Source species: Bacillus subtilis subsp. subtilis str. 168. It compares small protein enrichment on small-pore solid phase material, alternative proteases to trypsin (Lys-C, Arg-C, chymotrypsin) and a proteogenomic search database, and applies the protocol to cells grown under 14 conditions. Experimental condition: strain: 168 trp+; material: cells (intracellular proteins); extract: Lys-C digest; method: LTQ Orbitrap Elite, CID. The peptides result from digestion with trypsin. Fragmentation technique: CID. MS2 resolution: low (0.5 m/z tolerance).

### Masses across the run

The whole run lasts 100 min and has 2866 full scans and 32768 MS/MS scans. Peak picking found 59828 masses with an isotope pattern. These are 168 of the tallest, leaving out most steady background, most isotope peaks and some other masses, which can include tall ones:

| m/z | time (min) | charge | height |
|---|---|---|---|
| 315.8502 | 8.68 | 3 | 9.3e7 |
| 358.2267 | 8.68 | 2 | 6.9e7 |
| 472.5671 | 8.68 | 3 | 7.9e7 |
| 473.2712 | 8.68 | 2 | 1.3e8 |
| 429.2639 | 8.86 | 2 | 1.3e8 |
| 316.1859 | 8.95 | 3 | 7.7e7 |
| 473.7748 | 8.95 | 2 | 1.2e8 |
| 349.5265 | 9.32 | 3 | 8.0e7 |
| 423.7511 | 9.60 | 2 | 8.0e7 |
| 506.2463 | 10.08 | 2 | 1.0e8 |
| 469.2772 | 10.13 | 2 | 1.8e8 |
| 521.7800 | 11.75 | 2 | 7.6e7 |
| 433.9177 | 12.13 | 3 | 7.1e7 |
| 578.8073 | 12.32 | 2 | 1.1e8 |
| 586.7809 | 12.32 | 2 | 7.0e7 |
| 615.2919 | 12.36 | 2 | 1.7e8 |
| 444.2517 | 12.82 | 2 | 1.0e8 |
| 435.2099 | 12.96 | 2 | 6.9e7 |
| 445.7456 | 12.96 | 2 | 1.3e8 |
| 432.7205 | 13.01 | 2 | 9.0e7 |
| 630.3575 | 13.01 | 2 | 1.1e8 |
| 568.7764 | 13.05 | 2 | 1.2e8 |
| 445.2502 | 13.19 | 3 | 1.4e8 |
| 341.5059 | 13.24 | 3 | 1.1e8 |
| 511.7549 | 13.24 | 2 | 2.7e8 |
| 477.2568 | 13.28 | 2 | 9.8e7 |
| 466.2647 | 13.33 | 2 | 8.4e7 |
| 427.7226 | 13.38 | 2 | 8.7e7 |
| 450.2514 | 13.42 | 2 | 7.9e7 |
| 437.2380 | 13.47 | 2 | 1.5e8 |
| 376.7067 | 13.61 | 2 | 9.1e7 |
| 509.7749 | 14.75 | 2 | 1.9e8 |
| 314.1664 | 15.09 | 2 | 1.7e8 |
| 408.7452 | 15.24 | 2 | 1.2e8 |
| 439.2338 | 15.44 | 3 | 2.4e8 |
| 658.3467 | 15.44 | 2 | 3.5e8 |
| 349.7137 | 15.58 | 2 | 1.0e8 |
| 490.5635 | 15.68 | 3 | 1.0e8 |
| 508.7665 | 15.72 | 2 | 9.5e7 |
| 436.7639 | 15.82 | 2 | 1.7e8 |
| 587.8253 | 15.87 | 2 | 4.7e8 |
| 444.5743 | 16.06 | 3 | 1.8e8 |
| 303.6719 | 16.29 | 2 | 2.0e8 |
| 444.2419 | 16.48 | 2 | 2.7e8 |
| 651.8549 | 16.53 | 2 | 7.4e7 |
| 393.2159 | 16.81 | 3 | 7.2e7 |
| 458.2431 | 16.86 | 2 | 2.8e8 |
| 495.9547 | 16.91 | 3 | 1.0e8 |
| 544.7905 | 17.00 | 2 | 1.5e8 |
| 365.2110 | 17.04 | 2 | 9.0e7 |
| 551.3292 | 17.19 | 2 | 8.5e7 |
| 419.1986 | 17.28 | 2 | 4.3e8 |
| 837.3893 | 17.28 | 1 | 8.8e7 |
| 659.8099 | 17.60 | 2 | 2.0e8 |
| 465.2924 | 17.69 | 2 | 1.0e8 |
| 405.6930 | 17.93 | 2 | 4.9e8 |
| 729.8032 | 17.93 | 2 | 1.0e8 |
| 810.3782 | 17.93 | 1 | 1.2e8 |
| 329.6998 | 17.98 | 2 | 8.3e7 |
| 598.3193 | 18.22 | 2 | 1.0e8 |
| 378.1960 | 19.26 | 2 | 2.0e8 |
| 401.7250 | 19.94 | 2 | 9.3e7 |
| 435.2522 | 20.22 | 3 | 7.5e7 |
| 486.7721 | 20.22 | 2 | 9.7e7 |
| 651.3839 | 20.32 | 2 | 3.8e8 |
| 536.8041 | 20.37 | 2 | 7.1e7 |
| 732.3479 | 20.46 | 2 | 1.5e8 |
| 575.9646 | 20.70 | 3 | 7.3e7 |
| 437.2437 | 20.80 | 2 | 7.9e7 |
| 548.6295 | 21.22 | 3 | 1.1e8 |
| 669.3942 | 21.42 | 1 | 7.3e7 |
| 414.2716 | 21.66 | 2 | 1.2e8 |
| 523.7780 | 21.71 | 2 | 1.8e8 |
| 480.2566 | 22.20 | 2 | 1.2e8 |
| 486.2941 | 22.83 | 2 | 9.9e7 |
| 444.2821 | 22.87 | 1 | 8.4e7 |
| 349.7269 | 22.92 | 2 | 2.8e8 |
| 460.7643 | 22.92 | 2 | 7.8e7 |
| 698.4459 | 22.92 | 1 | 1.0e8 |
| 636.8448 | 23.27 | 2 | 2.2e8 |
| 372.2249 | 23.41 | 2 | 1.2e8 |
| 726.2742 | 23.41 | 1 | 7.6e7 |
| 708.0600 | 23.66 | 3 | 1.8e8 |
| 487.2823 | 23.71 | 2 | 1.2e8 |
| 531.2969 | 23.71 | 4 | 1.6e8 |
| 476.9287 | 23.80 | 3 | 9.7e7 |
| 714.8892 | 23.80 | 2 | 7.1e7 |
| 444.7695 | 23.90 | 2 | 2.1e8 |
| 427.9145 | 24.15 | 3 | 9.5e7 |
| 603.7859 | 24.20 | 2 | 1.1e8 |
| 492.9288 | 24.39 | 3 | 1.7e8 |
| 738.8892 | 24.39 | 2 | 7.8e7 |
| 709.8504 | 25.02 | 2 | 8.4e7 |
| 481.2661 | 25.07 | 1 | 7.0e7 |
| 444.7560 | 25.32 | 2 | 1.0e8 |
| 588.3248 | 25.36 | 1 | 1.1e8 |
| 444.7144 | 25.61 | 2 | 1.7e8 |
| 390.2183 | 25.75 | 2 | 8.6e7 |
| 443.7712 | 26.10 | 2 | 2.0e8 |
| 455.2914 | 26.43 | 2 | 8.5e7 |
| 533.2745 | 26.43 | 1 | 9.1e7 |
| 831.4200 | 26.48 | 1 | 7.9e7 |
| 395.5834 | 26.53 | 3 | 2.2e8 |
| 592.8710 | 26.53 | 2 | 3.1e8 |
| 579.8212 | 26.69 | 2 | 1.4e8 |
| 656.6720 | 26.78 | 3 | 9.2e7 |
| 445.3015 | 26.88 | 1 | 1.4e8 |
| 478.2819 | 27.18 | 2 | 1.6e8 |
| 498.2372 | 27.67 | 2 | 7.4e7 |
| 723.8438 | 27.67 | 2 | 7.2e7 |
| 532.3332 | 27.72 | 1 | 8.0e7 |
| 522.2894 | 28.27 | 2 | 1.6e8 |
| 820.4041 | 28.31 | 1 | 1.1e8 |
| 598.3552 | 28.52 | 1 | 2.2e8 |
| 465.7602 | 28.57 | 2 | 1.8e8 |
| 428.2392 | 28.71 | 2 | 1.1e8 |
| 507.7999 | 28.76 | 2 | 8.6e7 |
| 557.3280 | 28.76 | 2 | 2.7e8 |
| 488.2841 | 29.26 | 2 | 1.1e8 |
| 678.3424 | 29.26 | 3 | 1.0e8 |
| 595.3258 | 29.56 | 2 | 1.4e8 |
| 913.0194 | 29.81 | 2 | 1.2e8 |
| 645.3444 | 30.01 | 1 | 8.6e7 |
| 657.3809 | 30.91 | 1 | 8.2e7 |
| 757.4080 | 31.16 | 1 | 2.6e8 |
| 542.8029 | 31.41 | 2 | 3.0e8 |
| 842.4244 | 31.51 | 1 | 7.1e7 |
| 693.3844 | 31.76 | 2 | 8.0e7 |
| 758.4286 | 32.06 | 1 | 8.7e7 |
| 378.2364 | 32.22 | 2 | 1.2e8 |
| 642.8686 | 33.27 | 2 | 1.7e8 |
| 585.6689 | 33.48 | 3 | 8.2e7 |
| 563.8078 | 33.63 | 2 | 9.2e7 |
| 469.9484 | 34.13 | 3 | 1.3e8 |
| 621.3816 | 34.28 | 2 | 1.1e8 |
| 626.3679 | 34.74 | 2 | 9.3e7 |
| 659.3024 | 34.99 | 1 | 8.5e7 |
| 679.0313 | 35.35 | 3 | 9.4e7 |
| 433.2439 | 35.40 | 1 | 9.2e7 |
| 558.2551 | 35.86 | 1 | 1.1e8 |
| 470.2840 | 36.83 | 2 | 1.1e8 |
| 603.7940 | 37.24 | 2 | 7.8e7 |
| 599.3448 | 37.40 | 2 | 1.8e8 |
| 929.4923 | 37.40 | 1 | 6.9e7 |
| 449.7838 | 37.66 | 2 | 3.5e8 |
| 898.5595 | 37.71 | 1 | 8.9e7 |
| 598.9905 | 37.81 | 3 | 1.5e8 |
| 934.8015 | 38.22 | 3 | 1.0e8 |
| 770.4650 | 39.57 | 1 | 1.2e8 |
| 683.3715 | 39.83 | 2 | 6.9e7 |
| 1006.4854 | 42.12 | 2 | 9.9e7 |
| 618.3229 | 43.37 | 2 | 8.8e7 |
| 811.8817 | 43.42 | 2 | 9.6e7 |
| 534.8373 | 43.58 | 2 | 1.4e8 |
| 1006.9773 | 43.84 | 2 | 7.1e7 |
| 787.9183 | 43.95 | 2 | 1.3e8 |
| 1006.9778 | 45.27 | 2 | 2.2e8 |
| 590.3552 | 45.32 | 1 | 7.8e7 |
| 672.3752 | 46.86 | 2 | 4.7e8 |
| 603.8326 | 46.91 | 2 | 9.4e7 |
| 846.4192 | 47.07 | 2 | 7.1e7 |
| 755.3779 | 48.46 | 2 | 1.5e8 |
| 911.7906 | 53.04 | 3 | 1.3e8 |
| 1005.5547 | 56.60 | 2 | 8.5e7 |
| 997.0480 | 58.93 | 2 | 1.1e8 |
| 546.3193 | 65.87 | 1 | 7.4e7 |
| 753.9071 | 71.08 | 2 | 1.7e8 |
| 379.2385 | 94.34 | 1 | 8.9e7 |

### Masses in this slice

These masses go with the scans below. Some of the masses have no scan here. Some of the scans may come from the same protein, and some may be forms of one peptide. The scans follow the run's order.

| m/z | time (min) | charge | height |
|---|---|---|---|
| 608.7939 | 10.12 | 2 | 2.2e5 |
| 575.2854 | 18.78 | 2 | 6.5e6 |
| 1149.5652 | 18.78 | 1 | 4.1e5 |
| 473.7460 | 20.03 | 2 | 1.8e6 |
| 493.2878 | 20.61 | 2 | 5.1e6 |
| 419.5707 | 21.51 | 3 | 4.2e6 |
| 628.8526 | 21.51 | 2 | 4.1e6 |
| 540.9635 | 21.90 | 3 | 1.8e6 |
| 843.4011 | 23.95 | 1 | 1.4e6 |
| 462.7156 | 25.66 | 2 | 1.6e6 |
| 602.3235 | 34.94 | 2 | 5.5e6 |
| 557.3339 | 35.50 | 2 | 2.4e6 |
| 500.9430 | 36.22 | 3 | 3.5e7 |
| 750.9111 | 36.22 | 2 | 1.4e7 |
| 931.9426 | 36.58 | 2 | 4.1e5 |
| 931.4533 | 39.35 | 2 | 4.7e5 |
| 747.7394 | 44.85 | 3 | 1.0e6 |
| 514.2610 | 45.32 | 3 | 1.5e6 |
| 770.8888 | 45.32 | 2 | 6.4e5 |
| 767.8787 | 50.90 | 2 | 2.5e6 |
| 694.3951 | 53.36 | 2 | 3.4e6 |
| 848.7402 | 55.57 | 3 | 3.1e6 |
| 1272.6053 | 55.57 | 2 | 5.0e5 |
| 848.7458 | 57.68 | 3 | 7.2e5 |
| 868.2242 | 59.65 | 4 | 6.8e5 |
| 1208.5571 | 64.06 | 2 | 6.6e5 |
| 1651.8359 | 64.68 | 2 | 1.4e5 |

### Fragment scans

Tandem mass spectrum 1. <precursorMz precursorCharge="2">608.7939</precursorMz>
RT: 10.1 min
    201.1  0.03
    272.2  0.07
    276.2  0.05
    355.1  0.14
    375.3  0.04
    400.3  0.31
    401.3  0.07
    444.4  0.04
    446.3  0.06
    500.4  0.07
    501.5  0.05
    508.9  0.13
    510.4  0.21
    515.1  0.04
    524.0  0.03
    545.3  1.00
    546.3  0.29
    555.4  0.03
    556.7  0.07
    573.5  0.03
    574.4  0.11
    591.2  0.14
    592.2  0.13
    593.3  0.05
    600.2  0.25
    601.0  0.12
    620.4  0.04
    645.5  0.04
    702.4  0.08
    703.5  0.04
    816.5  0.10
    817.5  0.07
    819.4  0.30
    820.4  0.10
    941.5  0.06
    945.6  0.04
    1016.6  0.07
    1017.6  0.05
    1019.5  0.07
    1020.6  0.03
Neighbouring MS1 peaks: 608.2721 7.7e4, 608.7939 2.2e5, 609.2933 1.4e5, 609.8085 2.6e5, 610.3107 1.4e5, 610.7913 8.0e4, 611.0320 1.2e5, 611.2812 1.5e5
Leading candidate: AEAENGAQAVEK (0.99)
Source protein: Chemotaxis protein CheY (cheY, P24072)
Fragment annotation: y2 at 276.2, y3 at 375.3, y4 at 446.3, y5 at 574.4, y6 at 645.5, y7 at 702.4, y8 at 816.5, y9 at 945.6, y10 at 1016.6, y10^2 at 508.9, y11^2 at 573.5, b2 at 201.1, b3 at 272.2, b10 at 941.5, b6-NH3 at 555.4, prec-H2O^2 at 600.2, y7 isotope at 703.5, y8 isotope at 817.5, y10 isotope at 1017.6

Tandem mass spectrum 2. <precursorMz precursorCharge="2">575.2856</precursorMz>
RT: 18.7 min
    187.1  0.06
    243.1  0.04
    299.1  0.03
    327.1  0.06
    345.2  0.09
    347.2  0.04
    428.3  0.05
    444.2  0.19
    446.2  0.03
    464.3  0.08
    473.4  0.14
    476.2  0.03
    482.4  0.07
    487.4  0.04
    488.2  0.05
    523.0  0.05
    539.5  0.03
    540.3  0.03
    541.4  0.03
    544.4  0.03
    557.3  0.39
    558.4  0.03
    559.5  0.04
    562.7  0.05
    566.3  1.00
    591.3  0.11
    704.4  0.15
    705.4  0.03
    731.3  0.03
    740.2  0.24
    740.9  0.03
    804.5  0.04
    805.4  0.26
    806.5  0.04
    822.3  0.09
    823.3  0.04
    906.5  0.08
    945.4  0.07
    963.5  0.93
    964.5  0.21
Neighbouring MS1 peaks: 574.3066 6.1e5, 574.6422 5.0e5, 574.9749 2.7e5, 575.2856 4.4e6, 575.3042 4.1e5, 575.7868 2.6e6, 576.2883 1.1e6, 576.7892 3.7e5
Leading candidate: SVGTTLDEAEK (0.99)
Source protein: Inosine-5'-monophosphate dehydrogenase (guaB, P21879)
Fragment annotation: y3 at 347.2, y4 at 476.2, y5 at 591.3, y6 at 704.4, y7 at 805.4, y8 at 906.5, y9 at 963.5, y9^2 at 482.4, b2 at 187.1, b4 at 345.2, b5 at 446.2, y9-H2O at 945.4, y9-H2O^2 at 473.4, b4-H2O at 327.1, b5-H2O at 428.3, b6-H2O at 541.4, prec-H2O^2 at 566.3, y6 isotope at 705.4, y7 isotope at 806.5, y9 isotope at 964.5

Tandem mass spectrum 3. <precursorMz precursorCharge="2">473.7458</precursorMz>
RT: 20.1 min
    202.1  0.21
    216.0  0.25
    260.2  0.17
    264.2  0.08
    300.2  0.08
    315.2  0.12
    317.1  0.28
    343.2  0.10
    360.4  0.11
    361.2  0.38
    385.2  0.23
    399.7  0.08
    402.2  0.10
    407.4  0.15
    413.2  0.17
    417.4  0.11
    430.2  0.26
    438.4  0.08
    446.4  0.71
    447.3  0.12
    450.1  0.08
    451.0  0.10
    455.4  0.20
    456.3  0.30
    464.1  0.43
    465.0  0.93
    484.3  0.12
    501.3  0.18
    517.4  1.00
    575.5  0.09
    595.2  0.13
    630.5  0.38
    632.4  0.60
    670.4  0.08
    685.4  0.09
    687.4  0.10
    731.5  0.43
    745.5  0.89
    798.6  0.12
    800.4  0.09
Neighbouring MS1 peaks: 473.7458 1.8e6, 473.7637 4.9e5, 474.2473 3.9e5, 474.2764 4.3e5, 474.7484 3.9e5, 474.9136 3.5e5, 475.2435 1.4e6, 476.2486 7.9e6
Leading candidate: SNDLAGEIK (0.99)
Source protein: ESX secretion system protein YueB (yueB, O32101)
Fragment annotation: y2 at 260.2, y4 at 446.4, y5 at 517.4, y6 at 630.5, y7 at 745.5, b2 at 202.1, b3 at 317.1, b4 at 430.2, b5 at 501.3, b7 at 687.4, b8 at 800.4, b3-NH3 at 300.2, b4-NH3 at 413.2, b5-NH3 at 484.3, b7-NH3 at 670.4, prec-H2O^2 at 465.0, y4 isotope at 447.3

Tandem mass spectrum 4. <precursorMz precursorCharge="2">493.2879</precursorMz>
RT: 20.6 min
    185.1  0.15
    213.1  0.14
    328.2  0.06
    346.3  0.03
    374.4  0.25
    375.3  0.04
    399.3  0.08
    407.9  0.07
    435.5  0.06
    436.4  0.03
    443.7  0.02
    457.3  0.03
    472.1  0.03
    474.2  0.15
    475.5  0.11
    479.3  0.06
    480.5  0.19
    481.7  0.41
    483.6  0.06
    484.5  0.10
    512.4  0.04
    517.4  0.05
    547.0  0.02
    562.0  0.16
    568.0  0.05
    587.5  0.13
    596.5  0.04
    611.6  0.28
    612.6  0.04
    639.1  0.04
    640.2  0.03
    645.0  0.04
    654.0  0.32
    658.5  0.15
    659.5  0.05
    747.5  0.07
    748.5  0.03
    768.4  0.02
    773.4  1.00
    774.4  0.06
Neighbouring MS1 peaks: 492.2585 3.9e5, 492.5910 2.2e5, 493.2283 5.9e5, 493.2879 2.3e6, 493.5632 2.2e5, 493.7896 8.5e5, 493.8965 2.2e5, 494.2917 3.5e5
Leading candidate: VIDAIQAGAK (0.99)
Source protein: Chemotaxis protein CheY (cheY, P24072)
Fragment annotation: y4 at 346.3, y5 at 474.2, y6 at 587.5, y7 at 658.5, y8 at 773.4, b2 at 213.1, b4 at 399.3, b5 at 512.4, b8 at 768.4, y5-NH3 at 457.3, a2 at 185.1, prec-H2O^2 at 484.5, y7 isotope at 659.5, y8 isotope at 774.4

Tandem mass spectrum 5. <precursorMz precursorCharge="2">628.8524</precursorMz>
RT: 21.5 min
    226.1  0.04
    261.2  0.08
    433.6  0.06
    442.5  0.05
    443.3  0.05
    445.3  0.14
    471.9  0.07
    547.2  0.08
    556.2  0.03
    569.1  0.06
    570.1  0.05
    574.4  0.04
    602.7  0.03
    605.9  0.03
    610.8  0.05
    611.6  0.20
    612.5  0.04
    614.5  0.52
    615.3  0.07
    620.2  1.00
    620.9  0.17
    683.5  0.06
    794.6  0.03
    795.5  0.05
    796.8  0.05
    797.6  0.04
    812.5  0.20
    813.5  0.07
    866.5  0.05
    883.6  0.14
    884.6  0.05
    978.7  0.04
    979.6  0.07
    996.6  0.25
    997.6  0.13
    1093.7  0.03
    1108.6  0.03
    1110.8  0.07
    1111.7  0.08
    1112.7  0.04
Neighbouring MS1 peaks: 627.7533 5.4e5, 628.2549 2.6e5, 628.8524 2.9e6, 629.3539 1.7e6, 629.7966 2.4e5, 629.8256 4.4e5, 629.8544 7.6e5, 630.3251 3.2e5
Leading candidate: QADRVLEAINK (0.99)
Source protein: Chemotaxis protein CheY (cheY, P24072)
Fragment annotation: y2 at 261.2, y4 at 445.3, y5 at 574.4, y8^2 at 471.9, b6 at 683.5, b7 at 812.5, b8 at 883.6, b9 at 996.6, y10-NH3 at 1111.7, b7-H2O at 794.6, b7-NH3 at 795.5, b8-NH3 at 866.5, b9-H2O at 978.7, b9-NH3 at 979.6, b10-NH3 at 1093.7, a4 at 443.3, prec-H2O^2 at 620.2, b7 isotope at 813.5, b8 isotope at 884.6, b9 isotope at 997.6, y10-NH3 isotope at 1112.7

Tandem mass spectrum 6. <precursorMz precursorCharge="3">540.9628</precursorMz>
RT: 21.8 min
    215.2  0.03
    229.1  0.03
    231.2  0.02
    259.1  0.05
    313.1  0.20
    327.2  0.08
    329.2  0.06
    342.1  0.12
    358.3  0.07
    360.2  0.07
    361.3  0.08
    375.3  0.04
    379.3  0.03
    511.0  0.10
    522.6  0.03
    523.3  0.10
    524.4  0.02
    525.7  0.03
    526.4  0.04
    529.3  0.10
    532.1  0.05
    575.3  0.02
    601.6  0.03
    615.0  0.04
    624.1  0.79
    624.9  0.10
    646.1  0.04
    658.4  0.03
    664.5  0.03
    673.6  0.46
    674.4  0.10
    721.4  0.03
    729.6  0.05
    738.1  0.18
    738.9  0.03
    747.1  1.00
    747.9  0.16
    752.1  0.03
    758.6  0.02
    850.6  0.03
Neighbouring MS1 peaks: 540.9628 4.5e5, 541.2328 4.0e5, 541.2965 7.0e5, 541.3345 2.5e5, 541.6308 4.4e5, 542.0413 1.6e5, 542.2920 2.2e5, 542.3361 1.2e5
Leading candidate: KFVPEGIEGRTPYK (0.99)
Source protein: Inosine-5'-monophosphate dehydrogenase (guaB, P21879)
Fragment annotation: y6 at 721.4, y6^2 at 361.3, y7 at 850.6, y9^2 at 511.0, y10^2 at 575.3, y11^2 at 624.1, y12^2 at 673.6, y13^2 at 747.1, b3 at 375.3, b6 at 658.4, b2-NH3 at 259.1, b3-NH3 at 358.3, b13^2 or y13-H2O^2 at 738.1

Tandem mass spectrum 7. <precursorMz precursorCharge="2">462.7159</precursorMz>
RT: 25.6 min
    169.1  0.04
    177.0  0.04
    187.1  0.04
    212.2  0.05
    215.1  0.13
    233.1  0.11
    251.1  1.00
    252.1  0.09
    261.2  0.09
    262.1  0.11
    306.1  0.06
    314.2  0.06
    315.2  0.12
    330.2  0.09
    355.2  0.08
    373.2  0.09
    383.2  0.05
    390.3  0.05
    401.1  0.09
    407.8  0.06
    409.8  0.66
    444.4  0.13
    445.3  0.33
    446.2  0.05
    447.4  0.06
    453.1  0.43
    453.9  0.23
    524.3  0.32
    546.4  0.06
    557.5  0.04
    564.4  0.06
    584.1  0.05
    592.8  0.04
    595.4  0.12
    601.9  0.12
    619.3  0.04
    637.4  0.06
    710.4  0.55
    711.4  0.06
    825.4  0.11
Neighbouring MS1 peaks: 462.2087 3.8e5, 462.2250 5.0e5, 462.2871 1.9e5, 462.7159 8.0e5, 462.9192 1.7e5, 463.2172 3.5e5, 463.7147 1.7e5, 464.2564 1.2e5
Leading candidate: VDDAAFMR (0.99)
Source protein: Chemotaxis protein CheY (cheY, P24072)
Fragment annotation: y2 at 306.1, y3 at 453.1, y4 at 524.3, y5 at 595.4, y6 at 710.4, y7 at 825.4, b2 at 215.1, b3 at 330.2, b4 at 401.1, b6 at 619.3, b4-H2O at 383.2, a2 at 187.1, a4 at 373.2, prec-H2O^2 at 453.9, y6 isotope at 711.4

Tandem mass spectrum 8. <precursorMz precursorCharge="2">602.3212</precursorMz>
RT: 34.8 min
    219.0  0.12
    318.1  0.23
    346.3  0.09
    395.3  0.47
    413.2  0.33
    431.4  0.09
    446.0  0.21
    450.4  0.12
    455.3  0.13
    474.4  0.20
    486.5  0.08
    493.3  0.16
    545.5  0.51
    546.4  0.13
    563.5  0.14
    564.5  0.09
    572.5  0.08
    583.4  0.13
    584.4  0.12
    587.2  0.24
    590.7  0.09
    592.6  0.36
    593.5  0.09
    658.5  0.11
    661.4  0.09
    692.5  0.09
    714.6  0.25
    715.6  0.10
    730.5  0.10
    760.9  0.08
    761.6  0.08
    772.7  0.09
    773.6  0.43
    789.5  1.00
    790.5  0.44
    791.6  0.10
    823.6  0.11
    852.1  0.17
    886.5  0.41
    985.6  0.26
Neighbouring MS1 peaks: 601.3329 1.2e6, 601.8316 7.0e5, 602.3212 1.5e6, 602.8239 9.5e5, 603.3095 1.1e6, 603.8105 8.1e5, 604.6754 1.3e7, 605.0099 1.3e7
Relative to scan 4, the neutral mass is about 218.07 Da heavier. Recurring here: that scan's y4, y5, y7 and y8. Moved by the same mass: scan 4's b2 to 431.4 (b4 here), b5 to 730.5 (b7 here).
Leading candidate: SMVIDAIQAGAK (0.99)
Source protein: Chemotaxis protein CheY (cheY, P24072)
Fragment annotation: y4 at 346.3, y5 at 474.4, y7 at 658.5, y8 at 773.6, y9 at 886.5, y10 at 985.6, y10^2 at 493.3, b4 at 431.4, b5 at 546.4, b7 at 730.5, b4-H2O at 413.2

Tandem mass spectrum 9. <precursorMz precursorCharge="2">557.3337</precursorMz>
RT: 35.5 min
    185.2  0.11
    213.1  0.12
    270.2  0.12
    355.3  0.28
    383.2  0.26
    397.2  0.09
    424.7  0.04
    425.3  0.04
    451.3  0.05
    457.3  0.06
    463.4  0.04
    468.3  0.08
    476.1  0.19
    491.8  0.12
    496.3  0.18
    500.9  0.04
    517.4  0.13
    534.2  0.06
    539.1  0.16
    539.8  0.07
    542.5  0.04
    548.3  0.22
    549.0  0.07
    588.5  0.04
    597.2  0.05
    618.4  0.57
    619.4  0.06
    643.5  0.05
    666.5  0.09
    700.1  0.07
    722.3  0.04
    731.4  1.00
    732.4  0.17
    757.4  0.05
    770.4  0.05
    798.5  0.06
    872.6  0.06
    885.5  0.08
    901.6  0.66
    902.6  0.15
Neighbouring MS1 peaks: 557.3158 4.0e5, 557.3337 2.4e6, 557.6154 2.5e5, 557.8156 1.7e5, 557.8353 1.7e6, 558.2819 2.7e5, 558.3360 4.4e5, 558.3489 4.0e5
Leading candidate: LVGIITNRDL (0.99)
Source protein: Inosine-5'-monophosphate dehydrogenase (guaB, P21879)
Fragment annotation: y4 at 517.4, y5 at 618.4, y6 at 731.4, y8 at 901.6, y8^2 at 451.3, y9^2 at 500.9, b2 at 213.1, b3 at 270.2, b4 at 383.2, b5 at 496.3, a2 at 185.2, a4 at 355.3, b9^2 or y9-H2O^2 at 491.8, prec-H2O^2 at 548.3, y5 isotope at 619.4, y6 isotope at 732.4, y8 isotope at 902.6

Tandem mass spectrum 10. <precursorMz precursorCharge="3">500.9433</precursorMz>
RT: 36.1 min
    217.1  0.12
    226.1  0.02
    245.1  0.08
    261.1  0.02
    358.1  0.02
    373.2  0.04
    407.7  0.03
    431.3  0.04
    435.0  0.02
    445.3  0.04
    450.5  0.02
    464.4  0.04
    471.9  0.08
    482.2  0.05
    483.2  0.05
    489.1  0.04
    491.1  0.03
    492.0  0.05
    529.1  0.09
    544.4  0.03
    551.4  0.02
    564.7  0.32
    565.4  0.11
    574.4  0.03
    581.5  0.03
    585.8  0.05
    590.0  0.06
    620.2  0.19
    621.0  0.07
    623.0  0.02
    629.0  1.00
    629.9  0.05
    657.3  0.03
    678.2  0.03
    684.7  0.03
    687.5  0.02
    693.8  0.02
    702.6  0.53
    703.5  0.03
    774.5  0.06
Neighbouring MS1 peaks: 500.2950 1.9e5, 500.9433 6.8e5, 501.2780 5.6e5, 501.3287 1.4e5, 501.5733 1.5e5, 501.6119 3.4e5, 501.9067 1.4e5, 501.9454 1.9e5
Compared with scan 5, the neutral mass is about 244.12 Da heavier. Recurring here: scan 5's y2, y4, y5 and y8^2.
Leading candidate: PFQADRVLEAINK (0.99)
Source protein: Chemotaxis protein CheY (cheY, P24072)
Fragment annotation: y2 at 261.1, y4 at 445.3, y5 at 574.4, y6 at 687.5, y8^2 at 471.9, y11^2 at 629.0, y12^2 at 702.6, b2 at 245.1, b3 at 373.2, b7^2 at 407.7, b8^2 at 464.4, b9^2 at 529.1, a2 at 217.1, y10^2 or b10^2 at 564.7

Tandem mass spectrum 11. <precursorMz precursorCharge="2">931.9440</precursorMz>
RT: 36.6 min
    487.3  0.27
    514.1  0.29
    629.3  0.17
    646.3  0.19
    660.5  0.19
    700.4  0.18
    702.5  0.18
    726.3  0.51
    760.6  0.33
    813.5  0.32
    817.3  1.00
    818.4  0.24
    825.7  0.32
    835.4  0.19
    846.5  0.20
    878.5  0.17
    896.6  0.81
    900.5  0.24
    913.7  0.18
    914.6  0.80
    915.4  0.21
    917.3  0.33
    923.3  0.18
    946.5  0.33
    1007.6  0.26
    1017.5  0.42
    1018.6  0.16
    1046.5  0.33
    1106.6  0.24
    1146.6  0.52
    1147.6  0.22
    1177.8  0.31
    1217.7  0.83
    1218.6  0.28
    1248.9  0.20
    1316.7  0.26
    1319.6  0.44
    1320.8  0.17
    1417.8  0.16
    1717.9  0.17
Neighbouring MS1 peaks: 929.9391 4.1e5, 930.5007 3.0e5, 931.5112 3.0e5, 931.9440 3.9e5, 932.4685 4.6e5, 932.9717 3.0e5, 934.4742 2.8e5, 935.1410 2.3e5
Leading candidate: NGFEVVAEAEN[+0.9840]GAQAVEK (0.98)
Source protein: Chemotaxis protein CheY (cheY, P24072)
Fragment annotation: y7 at 702.5, y8 at 817.3, y9 at 946.5, y10 at 1017.5, y11 at 1146.6, y12 at 1217.7, y13 at 1316.7, b6 at 646.3, b8 at 846.5, b10 at 1046.5, b14 at 1417.8, b6-NH3 at 629.3, b7-NH3 at 700.4, b9-NH3 at 900.5, y8 isotope at 818.4, y10 isotope at 1018.6, y11 isotope at 1147.6

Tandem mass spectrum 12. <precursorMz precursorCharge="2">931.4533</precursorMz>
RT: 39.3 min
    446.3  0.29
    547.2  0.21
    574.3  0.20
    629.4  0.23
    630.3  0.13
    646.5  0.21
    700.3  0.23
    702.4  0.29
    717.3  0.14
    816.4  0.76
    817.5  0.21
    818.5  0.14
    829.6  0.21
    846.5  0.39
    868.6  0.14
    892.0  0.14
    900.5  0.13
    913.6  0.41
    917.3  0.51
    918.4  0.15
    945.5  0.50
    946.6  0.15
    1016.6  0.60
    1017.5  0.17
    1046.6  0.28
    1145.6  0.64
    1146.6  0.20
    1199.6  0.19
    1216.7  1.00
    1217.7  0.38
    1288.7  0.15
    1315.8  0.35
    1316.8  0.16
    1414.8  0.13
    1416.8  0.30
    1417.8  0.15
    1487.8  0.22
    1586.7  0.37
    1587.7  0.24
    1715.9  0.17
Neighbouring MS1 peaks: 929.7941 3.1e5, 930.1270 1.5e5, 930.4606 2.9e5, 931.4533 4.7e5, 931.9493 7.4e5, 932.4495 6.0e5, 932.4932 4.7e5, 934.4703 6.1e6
Against scan 11, the neutral mass is about 0.98 Da lighter. The peaks in common include scan 11's b6, b8, b10 and y7.
Leading candidate: NGFEVVAEAENGAQAVEK (0.99)
Source protein: Chemotaxis protein CheY (cheY, P24072)
Fragment annotation: y4 at 446.3, y5 at 574.3, y7 at 702.4, y8 at 816.4, y9 at 945.5, y10 at 1016.6, y11 at 1145.6, y12 at 1216.7, y13 at 1315.8, y14 at 1414.8, b5 at 547.2, b6 at 646.5, b7 at 717.3, b8 at 846.5, b9 at 917.3, b10 at 1046.6, b13 at 1288.7, b14 at 1416.8, b15 at 1487.8, b16 at 1586.7, b17 at 1715.9, b6-NH3 at 629.4, b7-NH3 at 700.3, b8-NH3 at 829.6, b9-NH3 at 900.5, b12-H2O or y12-NH3 at 1199.6, y8 isotope at 817.5, b9 isotope at 918.4, y9 isotope at 946.6, y10 isotope at 1017.5, y11 isotope at 1146.6, y12 isotope at 1217.7, y13 isotope at 1316.8, b14 isotope at 1417.8, b16 isotope at 1587.7

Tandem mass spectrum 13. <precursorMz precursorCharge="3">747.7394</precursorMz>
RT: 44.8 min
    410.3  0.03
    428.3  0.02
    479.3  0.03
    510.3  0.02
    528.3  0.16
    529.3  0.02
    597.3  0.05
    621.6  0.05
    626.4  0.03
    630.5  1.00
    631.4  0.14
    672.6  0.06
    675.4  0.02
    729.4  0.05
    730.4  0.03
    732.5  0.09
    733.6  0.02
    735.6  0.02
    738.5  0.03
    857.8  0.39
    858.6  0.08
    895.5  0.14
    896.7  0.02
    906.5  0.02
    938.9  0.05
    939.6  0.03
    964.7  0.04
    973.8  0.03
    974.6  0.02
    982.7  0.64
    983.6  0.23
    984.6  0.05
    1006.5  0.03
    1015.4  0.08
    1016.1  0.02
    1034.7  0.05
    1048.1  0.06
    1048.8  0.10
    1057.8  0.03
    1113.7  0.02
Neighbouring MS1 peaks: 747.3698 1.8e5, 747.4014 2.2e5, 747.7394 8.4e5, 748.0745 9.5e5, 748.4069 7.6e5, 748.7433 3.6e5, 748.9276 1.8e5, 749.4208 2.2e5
Leading candidate: LVGIITNRDLRFISDYSMK (0.90)
Source protein: Inosine-5'-monophosphate dehydrogenase (guaB, P21879)
Fragment annotation: y4 at 528.3, y10^2 at 630.5, y17^2 at 1015.4, b6 at 597.3, b15^2 at 857.8, b18^2 at 1048.1, b9 or b17^2 at 982.7, y4 isotope at 529.3

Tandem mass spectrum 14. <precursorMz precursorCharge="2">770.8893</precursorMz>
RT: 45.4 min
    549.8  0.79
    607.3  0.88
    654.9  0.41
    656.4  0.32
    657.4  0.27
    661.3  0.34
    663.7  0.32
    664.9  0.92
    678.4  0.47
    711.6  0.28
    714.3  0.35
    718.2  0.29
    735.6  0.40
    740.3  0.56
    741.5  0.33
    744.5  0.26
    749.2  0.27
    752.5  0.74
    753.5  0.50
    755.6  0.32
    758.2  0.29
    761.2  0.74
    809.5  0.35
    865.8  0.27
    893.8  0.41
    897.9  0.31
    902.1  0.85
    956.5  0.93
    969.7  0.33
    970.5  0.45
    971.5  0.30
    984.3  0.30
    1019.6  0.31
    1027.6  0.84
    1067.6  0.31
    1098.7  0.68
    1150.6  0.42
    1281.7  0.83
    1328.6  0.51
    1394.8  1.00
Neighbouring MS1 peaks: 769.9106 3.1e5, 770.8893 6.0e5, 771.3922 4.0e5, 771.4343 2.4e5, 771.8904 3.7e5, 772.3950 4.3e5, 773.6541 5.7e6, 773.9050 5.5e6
Leading candidate: IVDDAAFMRMMIK (0.99)
Source protein: Chemotaxis protein CheY (cheY, P24072)
Fragment annotation: y5 at 678.4, y6 at 809.5, y7 at 956.5, y8 at 1027.6, y9 at 1098.7, y9^2 at 549.8, y10^2 at 607.3, y11 at 1328.6, y11^2 at 664.9, b9 at 1019.6, b10 at 1150.6, b11 at 1281.7, b12 at 1394.8

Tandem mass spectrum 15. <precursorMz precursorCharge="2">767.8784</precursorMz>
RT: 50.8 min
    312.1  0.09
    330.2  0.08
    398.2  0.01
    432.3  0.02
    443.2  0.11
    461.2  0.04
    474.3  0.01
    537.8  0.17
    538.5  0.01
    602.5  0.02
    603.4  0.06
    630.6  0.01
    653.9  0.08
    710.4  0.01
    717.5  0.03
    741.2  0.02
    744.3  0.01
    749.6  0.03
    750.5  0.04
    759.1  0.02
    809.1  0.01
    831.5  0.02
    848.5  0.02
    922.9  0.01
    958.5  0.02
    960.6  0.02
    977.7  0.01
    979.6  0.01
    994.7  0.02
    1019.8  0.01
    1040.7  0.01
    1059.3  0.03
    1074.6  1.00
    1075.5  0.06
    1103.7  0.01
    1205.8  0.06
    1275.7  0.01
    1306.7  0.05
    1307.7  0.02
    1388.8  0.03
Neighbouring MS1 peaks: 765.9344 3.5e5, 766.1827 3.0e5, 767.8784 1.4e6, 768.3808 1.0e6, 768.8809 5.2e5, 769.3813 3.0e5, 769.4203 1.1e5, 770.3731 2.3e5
Leading candidate: DITMPEMDGITALK (0.99)
Source protein: Chemotaxis protein CheY (cheY, P24072)
Fragment annotation: y4 at 432.3, y6 at 602.5, y7 at 717.5, y10 at 1074.6, y10^2 at 537.8, y11 at 1205.8, y11^2 at 603.4, y12 at 1306.7, y12^2 at 653.9, b3 at 330.2, b4 at 461.2, b13 at 1388.8, b3-H2O at 312.1, b4-H2O at 443.2, prec-H2O^2 at 759.1, y12 isotope at 1307.7

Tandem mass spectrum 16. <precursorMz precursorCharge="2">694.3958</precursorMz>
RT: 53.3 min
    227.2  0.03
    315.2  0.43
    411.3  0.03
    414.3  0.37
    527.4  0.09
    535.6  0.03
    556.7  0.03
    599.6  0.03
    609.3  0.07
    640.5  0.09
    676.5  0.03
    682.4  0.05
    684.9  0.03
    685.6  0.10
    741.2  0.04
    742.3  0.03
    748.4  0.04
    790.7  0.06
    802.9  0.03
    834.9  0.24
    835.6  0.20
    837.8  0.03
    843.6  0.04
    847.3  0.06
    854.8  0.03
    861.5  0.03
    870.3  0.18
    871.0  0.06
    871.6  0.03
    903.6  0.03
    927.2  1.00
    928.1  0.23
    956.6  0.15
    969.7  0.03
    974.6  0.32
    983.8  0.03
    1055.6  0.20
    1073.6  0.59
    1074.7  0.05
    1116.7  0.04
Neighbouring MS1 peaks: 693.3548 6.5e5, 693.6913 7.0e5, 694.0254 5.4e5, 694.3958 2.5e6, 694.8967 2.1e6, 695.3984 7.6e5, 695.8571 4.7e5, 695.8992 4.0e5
Leading candidate: GLTFDDVLLVPAK (0.99)
Source protein: Inosine-5'-monophosphate dehydrogenase (guaB, P21879)
Fragment annotation: y3 at 315.2, y4 at 414.3, y5 at 527.4, y6 at 640.5, y9 at 969.7, y10 at 1116.7, y11^2 at 609.3, b7 at 748.4, b8 at 861.5, b9 at 974.6, b10 at 1073.6, b8-H2O at 843.6, b9-H2O at 956.6, b10-H2O at 1055.6, prec-H2O^2 at 685.6, b10 isotope at 1074.7

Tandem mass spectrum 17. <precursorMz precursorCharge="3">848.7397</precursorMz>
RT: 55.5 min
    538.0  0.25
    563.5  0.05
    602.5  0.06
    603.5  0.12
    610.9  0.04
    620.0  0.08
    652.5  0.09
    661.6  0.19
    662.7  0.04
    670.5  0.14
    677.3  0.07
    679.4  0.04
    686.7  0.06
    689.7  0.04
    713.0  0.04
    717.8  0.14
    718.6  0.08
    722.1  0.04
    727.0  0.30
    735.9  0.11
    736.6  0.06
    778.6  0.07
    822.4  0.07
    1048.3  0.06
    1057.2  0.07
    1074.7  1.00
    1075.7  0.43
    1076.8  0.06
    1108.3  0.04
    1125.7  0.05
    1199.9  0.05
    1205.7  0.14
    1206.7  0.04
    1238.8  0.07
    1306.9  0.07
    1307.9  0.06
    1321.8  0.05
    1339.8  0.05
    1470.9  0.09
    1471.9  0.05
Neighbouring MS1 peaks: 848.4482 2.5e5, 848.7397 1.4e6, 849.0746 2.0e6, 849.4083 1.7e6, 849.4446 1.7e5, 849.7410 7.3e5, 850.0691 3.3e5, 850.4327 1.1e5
Relative to scan 15, the neutral mass is about 1009.46 Da heavier. The peaks in common include that scan's y6, y7, y10, y10^2, y11, y11^2 and y12. Moved by the same mass: that scan's b3 to 1339.8 (b12 here), b4 to 1470.9 (b13 here).
Leading candidate: EHSPDLVTMDITMPEMDGITALK (0.90)
Source protein: Chemotaxis protein CheY (cheY, P24072)
Fragment annotation: y6 at 602.5, y7 at 717.8, y10 at 1074.7, y10^2 at 538.0, y11 at 1205.7, y11^2 at 603.5, y12 at 1306.9, b6 at 679.4, b7 at 778.6, b10 at 1125.7, b10^2 at 563.5, b11 at 1238.8, b11^2 at 620.0, b12 at 1339.8, b12^2 at 670.5, b13 at 1470.9, b13^2 at 735.9, b19^2 at 1057.2, b11-H2O^2 at 610.9, b12-H2O at 1321.8, b13-H2O^2 at 727.0, b12-H2O^2 or b6-H2O at 661.6, y7 isotope at 718.6, y10 isotope at 1075.7, y11 isotope at 1206.7, y12 isotope at 1307.9, b13 isotope at 1471.9

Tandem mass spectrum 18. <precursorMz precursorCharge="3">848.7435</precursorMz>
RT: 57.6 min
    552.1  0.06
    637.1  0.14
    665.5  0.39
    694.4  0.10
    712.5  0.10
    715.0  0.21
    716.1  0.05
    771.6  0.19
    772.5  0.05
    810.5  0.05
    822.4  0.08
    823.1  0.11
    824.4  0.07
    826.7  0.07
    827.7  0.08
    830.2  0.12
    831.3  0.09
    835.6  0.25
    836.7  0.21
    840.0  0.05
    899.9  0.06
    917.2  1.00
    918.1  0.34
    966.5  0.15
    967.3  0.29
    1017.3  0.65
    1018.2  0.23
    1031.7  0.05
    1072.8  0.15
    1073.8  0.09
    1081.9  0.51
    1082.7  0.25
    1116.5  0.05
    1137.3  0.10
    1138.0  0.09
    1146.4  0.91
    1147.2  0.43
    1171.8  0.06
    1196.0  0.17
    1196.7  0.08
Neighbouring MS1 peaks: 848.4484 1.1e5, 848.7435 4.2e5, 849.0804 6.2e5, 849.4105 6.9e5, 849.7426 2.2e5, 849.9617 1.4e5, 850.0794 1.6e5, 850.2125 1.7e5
Leading candidate: GPVEETVYQLVGGLRSGMGYC[+57.0215]GSK (0.99)
Source protein: Inosine-5'-monophosphate dehydrogenase (guaB, P21879)
Fragment annotation: y14^2 at 715.0, y15^2 at 771.6, y16^2 at 835.6, y17^2 at 917.2, y19^2 at 1017.3, y20^2 at 1081.9, y21^2 at 1146.4, y22^2 at 1196.0, b7 at 712.5, b10 at 1116.5, y21-H2O^2 at 1137.3, b7-H2O at 694.4, y12^2 or b12^2 at 637.1, y13^2 or b13^2 at 665.5

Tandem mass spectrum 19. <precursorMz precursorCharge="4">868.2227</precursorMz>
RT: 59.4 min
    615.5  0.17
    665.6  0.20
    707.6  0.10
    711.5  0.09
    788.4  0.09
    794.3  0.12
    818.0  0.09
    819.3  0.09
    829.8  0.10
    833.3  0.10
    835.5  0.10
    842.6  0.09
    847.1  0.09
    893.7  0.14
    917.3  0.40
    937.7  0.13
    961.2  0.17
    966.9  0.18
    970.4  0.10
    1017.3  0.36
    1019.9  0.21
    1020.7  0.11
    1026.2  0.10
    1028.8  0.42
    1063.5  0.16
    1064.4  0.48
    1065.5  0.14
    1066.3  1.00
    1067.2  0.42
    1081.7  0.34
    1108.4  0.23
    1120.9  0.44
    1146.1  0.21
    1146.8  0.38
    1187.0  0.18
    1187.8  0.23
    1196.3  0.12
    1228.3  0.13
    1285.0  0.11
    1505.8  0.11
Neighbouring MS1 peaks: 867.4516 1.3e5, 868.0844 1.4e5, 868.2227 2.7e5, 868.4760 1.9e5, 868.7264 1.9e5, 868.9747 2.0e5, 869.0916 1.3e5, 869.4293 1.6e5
Leading candidate: IRETYPELNIIAGNVATAEATRALIEAGADVVK via the M+1 peak (0.65) / IRETYPELNIIAGN[+0.9840]VATAEATRALIEAGADVVK (0.10)
Source protein: Inosine-5'-monophosphate dehydrogenase (guaB, P21879), if the peptide is right
Fragment annotation, assuming the first: y8 at 788.4, y18^2 at 893.7, y23^2 at 1120.9, b10^2 at 615.5, b15^2 at 842.6, b23^2 at 1228.3, b23^3 at 819.3, b24^2 at 1285.0, b26^3 at 937.7, b27^3 at 961.2, b29^2 at 1505.8, b32^3 at 1108.4, b12^2 or y14^2 at 707.6, y21^2 or b19^2 at 1028.8, y22^2 or b20^2 at 1064.4

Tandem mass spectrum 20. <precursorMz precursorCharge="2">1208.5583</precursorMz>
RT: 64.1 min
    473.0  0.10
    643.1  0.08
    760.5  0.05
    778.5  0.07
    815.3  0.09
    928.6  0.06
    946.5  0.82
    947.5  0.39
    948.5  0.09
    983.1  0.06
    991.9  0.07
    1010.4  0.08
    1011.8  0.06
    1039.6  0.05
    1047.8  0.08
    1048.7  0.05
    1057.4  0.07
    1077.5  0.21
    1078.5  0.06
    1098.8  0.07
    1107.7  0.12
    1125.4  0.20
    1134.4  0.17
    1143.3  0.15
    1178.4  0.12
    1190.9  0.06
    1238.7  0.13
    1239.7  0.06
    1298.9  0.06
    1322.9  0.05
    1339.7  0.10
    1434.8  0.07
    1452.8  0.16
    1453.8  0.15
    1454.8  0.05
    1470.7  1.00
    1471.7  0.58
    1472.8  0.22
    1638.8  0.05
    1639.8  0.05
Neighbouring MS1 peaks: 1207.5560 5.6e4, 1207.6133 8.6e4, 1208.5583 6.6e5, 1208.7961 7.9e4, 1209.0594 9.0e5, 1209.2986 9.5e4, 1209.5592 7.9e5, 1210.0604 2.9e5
Relative to scan 17, this peptide measures about 128.10 Da lighter. Recurring here: scan 17's b7, b10, b11, b12 and b13. Shifted by that mass: that scan's y10 to 946.5 (y9 here), y11 to 1077.5 (y10 here), y12 to 1178.4 (y11 here).
Leading candidate: EHSPDLVTMDITMPEMDGITAL (0.90)
Source protein: Chemotaxis protein CheY (cheY, P24072)
Fragment annotation: y9 at 946.5, y10 at 1077.5, y11 at 1178.4, y15 at 1638.8, b7 at 778.5, b9 at 1010.4, b10 at 1125.4, b11 at 1238.7, b12 at 1339.7, b13 at 1470.7, b21^2 at 1143.3, y9-H2O at 928.6, b7-H2O at 760.5, b13-H2O at 1452.8, b20^2 or b10-H2O at 1107.7, y9 isotope at 947.5, y10 isotope at 1078.5, b11 isotope at 1239.7, b13-H2O isotope at 1453.8, b13 isotope at 1471.7, y15 isotope at 1639.8

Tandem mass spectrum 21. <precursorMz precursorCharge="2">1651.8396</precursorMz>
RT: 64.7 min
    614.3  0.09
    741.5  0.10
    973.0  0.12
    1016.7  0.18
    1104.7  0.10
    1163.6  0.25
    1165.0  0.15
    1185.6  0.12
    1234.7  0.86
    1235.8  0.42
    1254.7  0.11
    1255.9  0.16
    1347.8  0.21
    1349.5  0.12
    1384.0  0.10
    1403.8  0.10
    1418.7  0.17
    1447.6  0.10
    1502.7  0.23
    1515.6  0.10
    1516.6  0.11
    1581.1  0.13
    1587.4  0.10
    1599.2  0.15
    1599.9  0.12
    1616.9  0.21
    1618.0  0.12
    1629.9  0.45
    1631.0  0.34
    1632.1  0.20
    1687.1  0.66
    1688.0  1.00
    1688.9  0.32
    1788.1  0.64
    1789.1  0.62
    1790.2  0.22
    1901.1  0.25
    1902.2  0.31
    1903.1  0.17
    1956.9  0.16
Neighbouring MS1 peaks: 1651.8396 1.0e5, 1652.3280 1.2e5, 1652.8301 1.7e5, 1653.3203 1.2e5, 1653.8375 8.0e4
Leading candidate: not identified

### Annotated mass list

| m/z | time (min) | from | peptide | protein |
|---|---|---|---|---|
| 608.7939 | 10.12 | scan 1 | AEAENGAQAVEK | cheY |
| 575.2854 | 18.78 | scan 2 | SVGTTLDEAEK | guaB |
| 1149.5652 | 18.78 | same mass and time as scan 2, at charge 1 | SVGTTLDEAEK | guaB |
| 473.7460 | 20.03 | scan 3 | SNDLAGEIK | yueB |
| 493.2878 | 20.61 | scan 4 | VIDAIQAGAK | cheY |
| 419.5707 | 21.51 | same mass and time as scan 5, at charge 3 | QADRVLEAINK | cheY |
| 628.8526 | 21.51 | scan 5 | QADRVLEAINK | cheY |
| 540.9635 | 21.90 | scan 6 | KFVPEGIEGRTPYK | guaB |
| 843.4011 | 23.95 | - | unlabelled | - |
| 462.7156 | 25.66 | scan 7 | VDDAAFMR | cheY |
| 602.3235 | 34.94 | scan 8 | SMVIDAIQAGAK | cheY |
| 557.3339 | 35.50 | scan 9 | LVGIITNRDL | guaB |
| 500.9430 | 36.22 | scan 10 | PFQADRVLEAINK | cheY |
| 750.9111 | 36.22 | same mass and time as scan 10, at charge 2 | PFQADRVLEAINK | cheY |
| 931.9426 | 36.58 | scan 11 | NGFEVVAEAEN[+0.9840]GAQAVEK | cheY |
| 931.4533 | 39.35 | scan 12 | NGFEVVAEAENGAQAVEK | cheY |
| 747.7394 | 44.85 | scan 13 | LVGIITNRDLRFISDYSMK | guaB |
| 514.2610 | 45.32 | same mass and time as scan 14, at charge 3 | IVDDAAFMRMMIK | cheY |
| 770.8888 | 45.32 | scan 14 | IVDDAAFMRMMIK | cheY |
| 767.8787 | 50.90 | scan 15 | DITMPEMDGITALK | cheY |
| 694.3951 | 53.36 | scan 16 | GLTFDDVLLVPAK | guaB |
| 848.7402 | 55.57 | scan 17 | EHSPDLVTMDITMPEMDGITALK | cheY |
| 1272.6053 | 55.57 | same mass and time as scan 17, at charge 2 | EHSPDLVTMDITMPEMDGITALK | cheY |
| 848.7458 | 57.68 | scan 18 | GPVEETVYQLVGGLRSGMGYC[+57.0215]GSK | guaB |
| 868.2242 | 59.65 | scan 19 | IRETYPELNIIAGNVATAEATRALIEAGADVVK via the M+1 peak (uncertain) | guaB, if the peptide is right |
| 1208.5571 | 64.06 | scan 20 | EHSPDLVTMDITMPEMDGITAL | cheY |
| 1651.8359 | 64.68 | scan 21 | unlabelled | - |

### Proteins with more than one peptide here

- Scans 1, 4, 5, 7, 8, 10, 11, 12, 14, 15, 17 and 20: 11 peptides of Chemotaxis protein CheY (cheY, P24072). These scans cover residues 7-19, 25-42, 45-67, 88-99 and 105-117 of its 120 residues.
- Scans 2, 6, 9, 13, 16 and 18: 6 peptides of Inosine-5'-monophosphate dehydrogenase (guaB, P21879). These scans cover residues 10-22, 134-152, 166-176 and 412-449 of its 488 residues. Scan 19 may belong here too.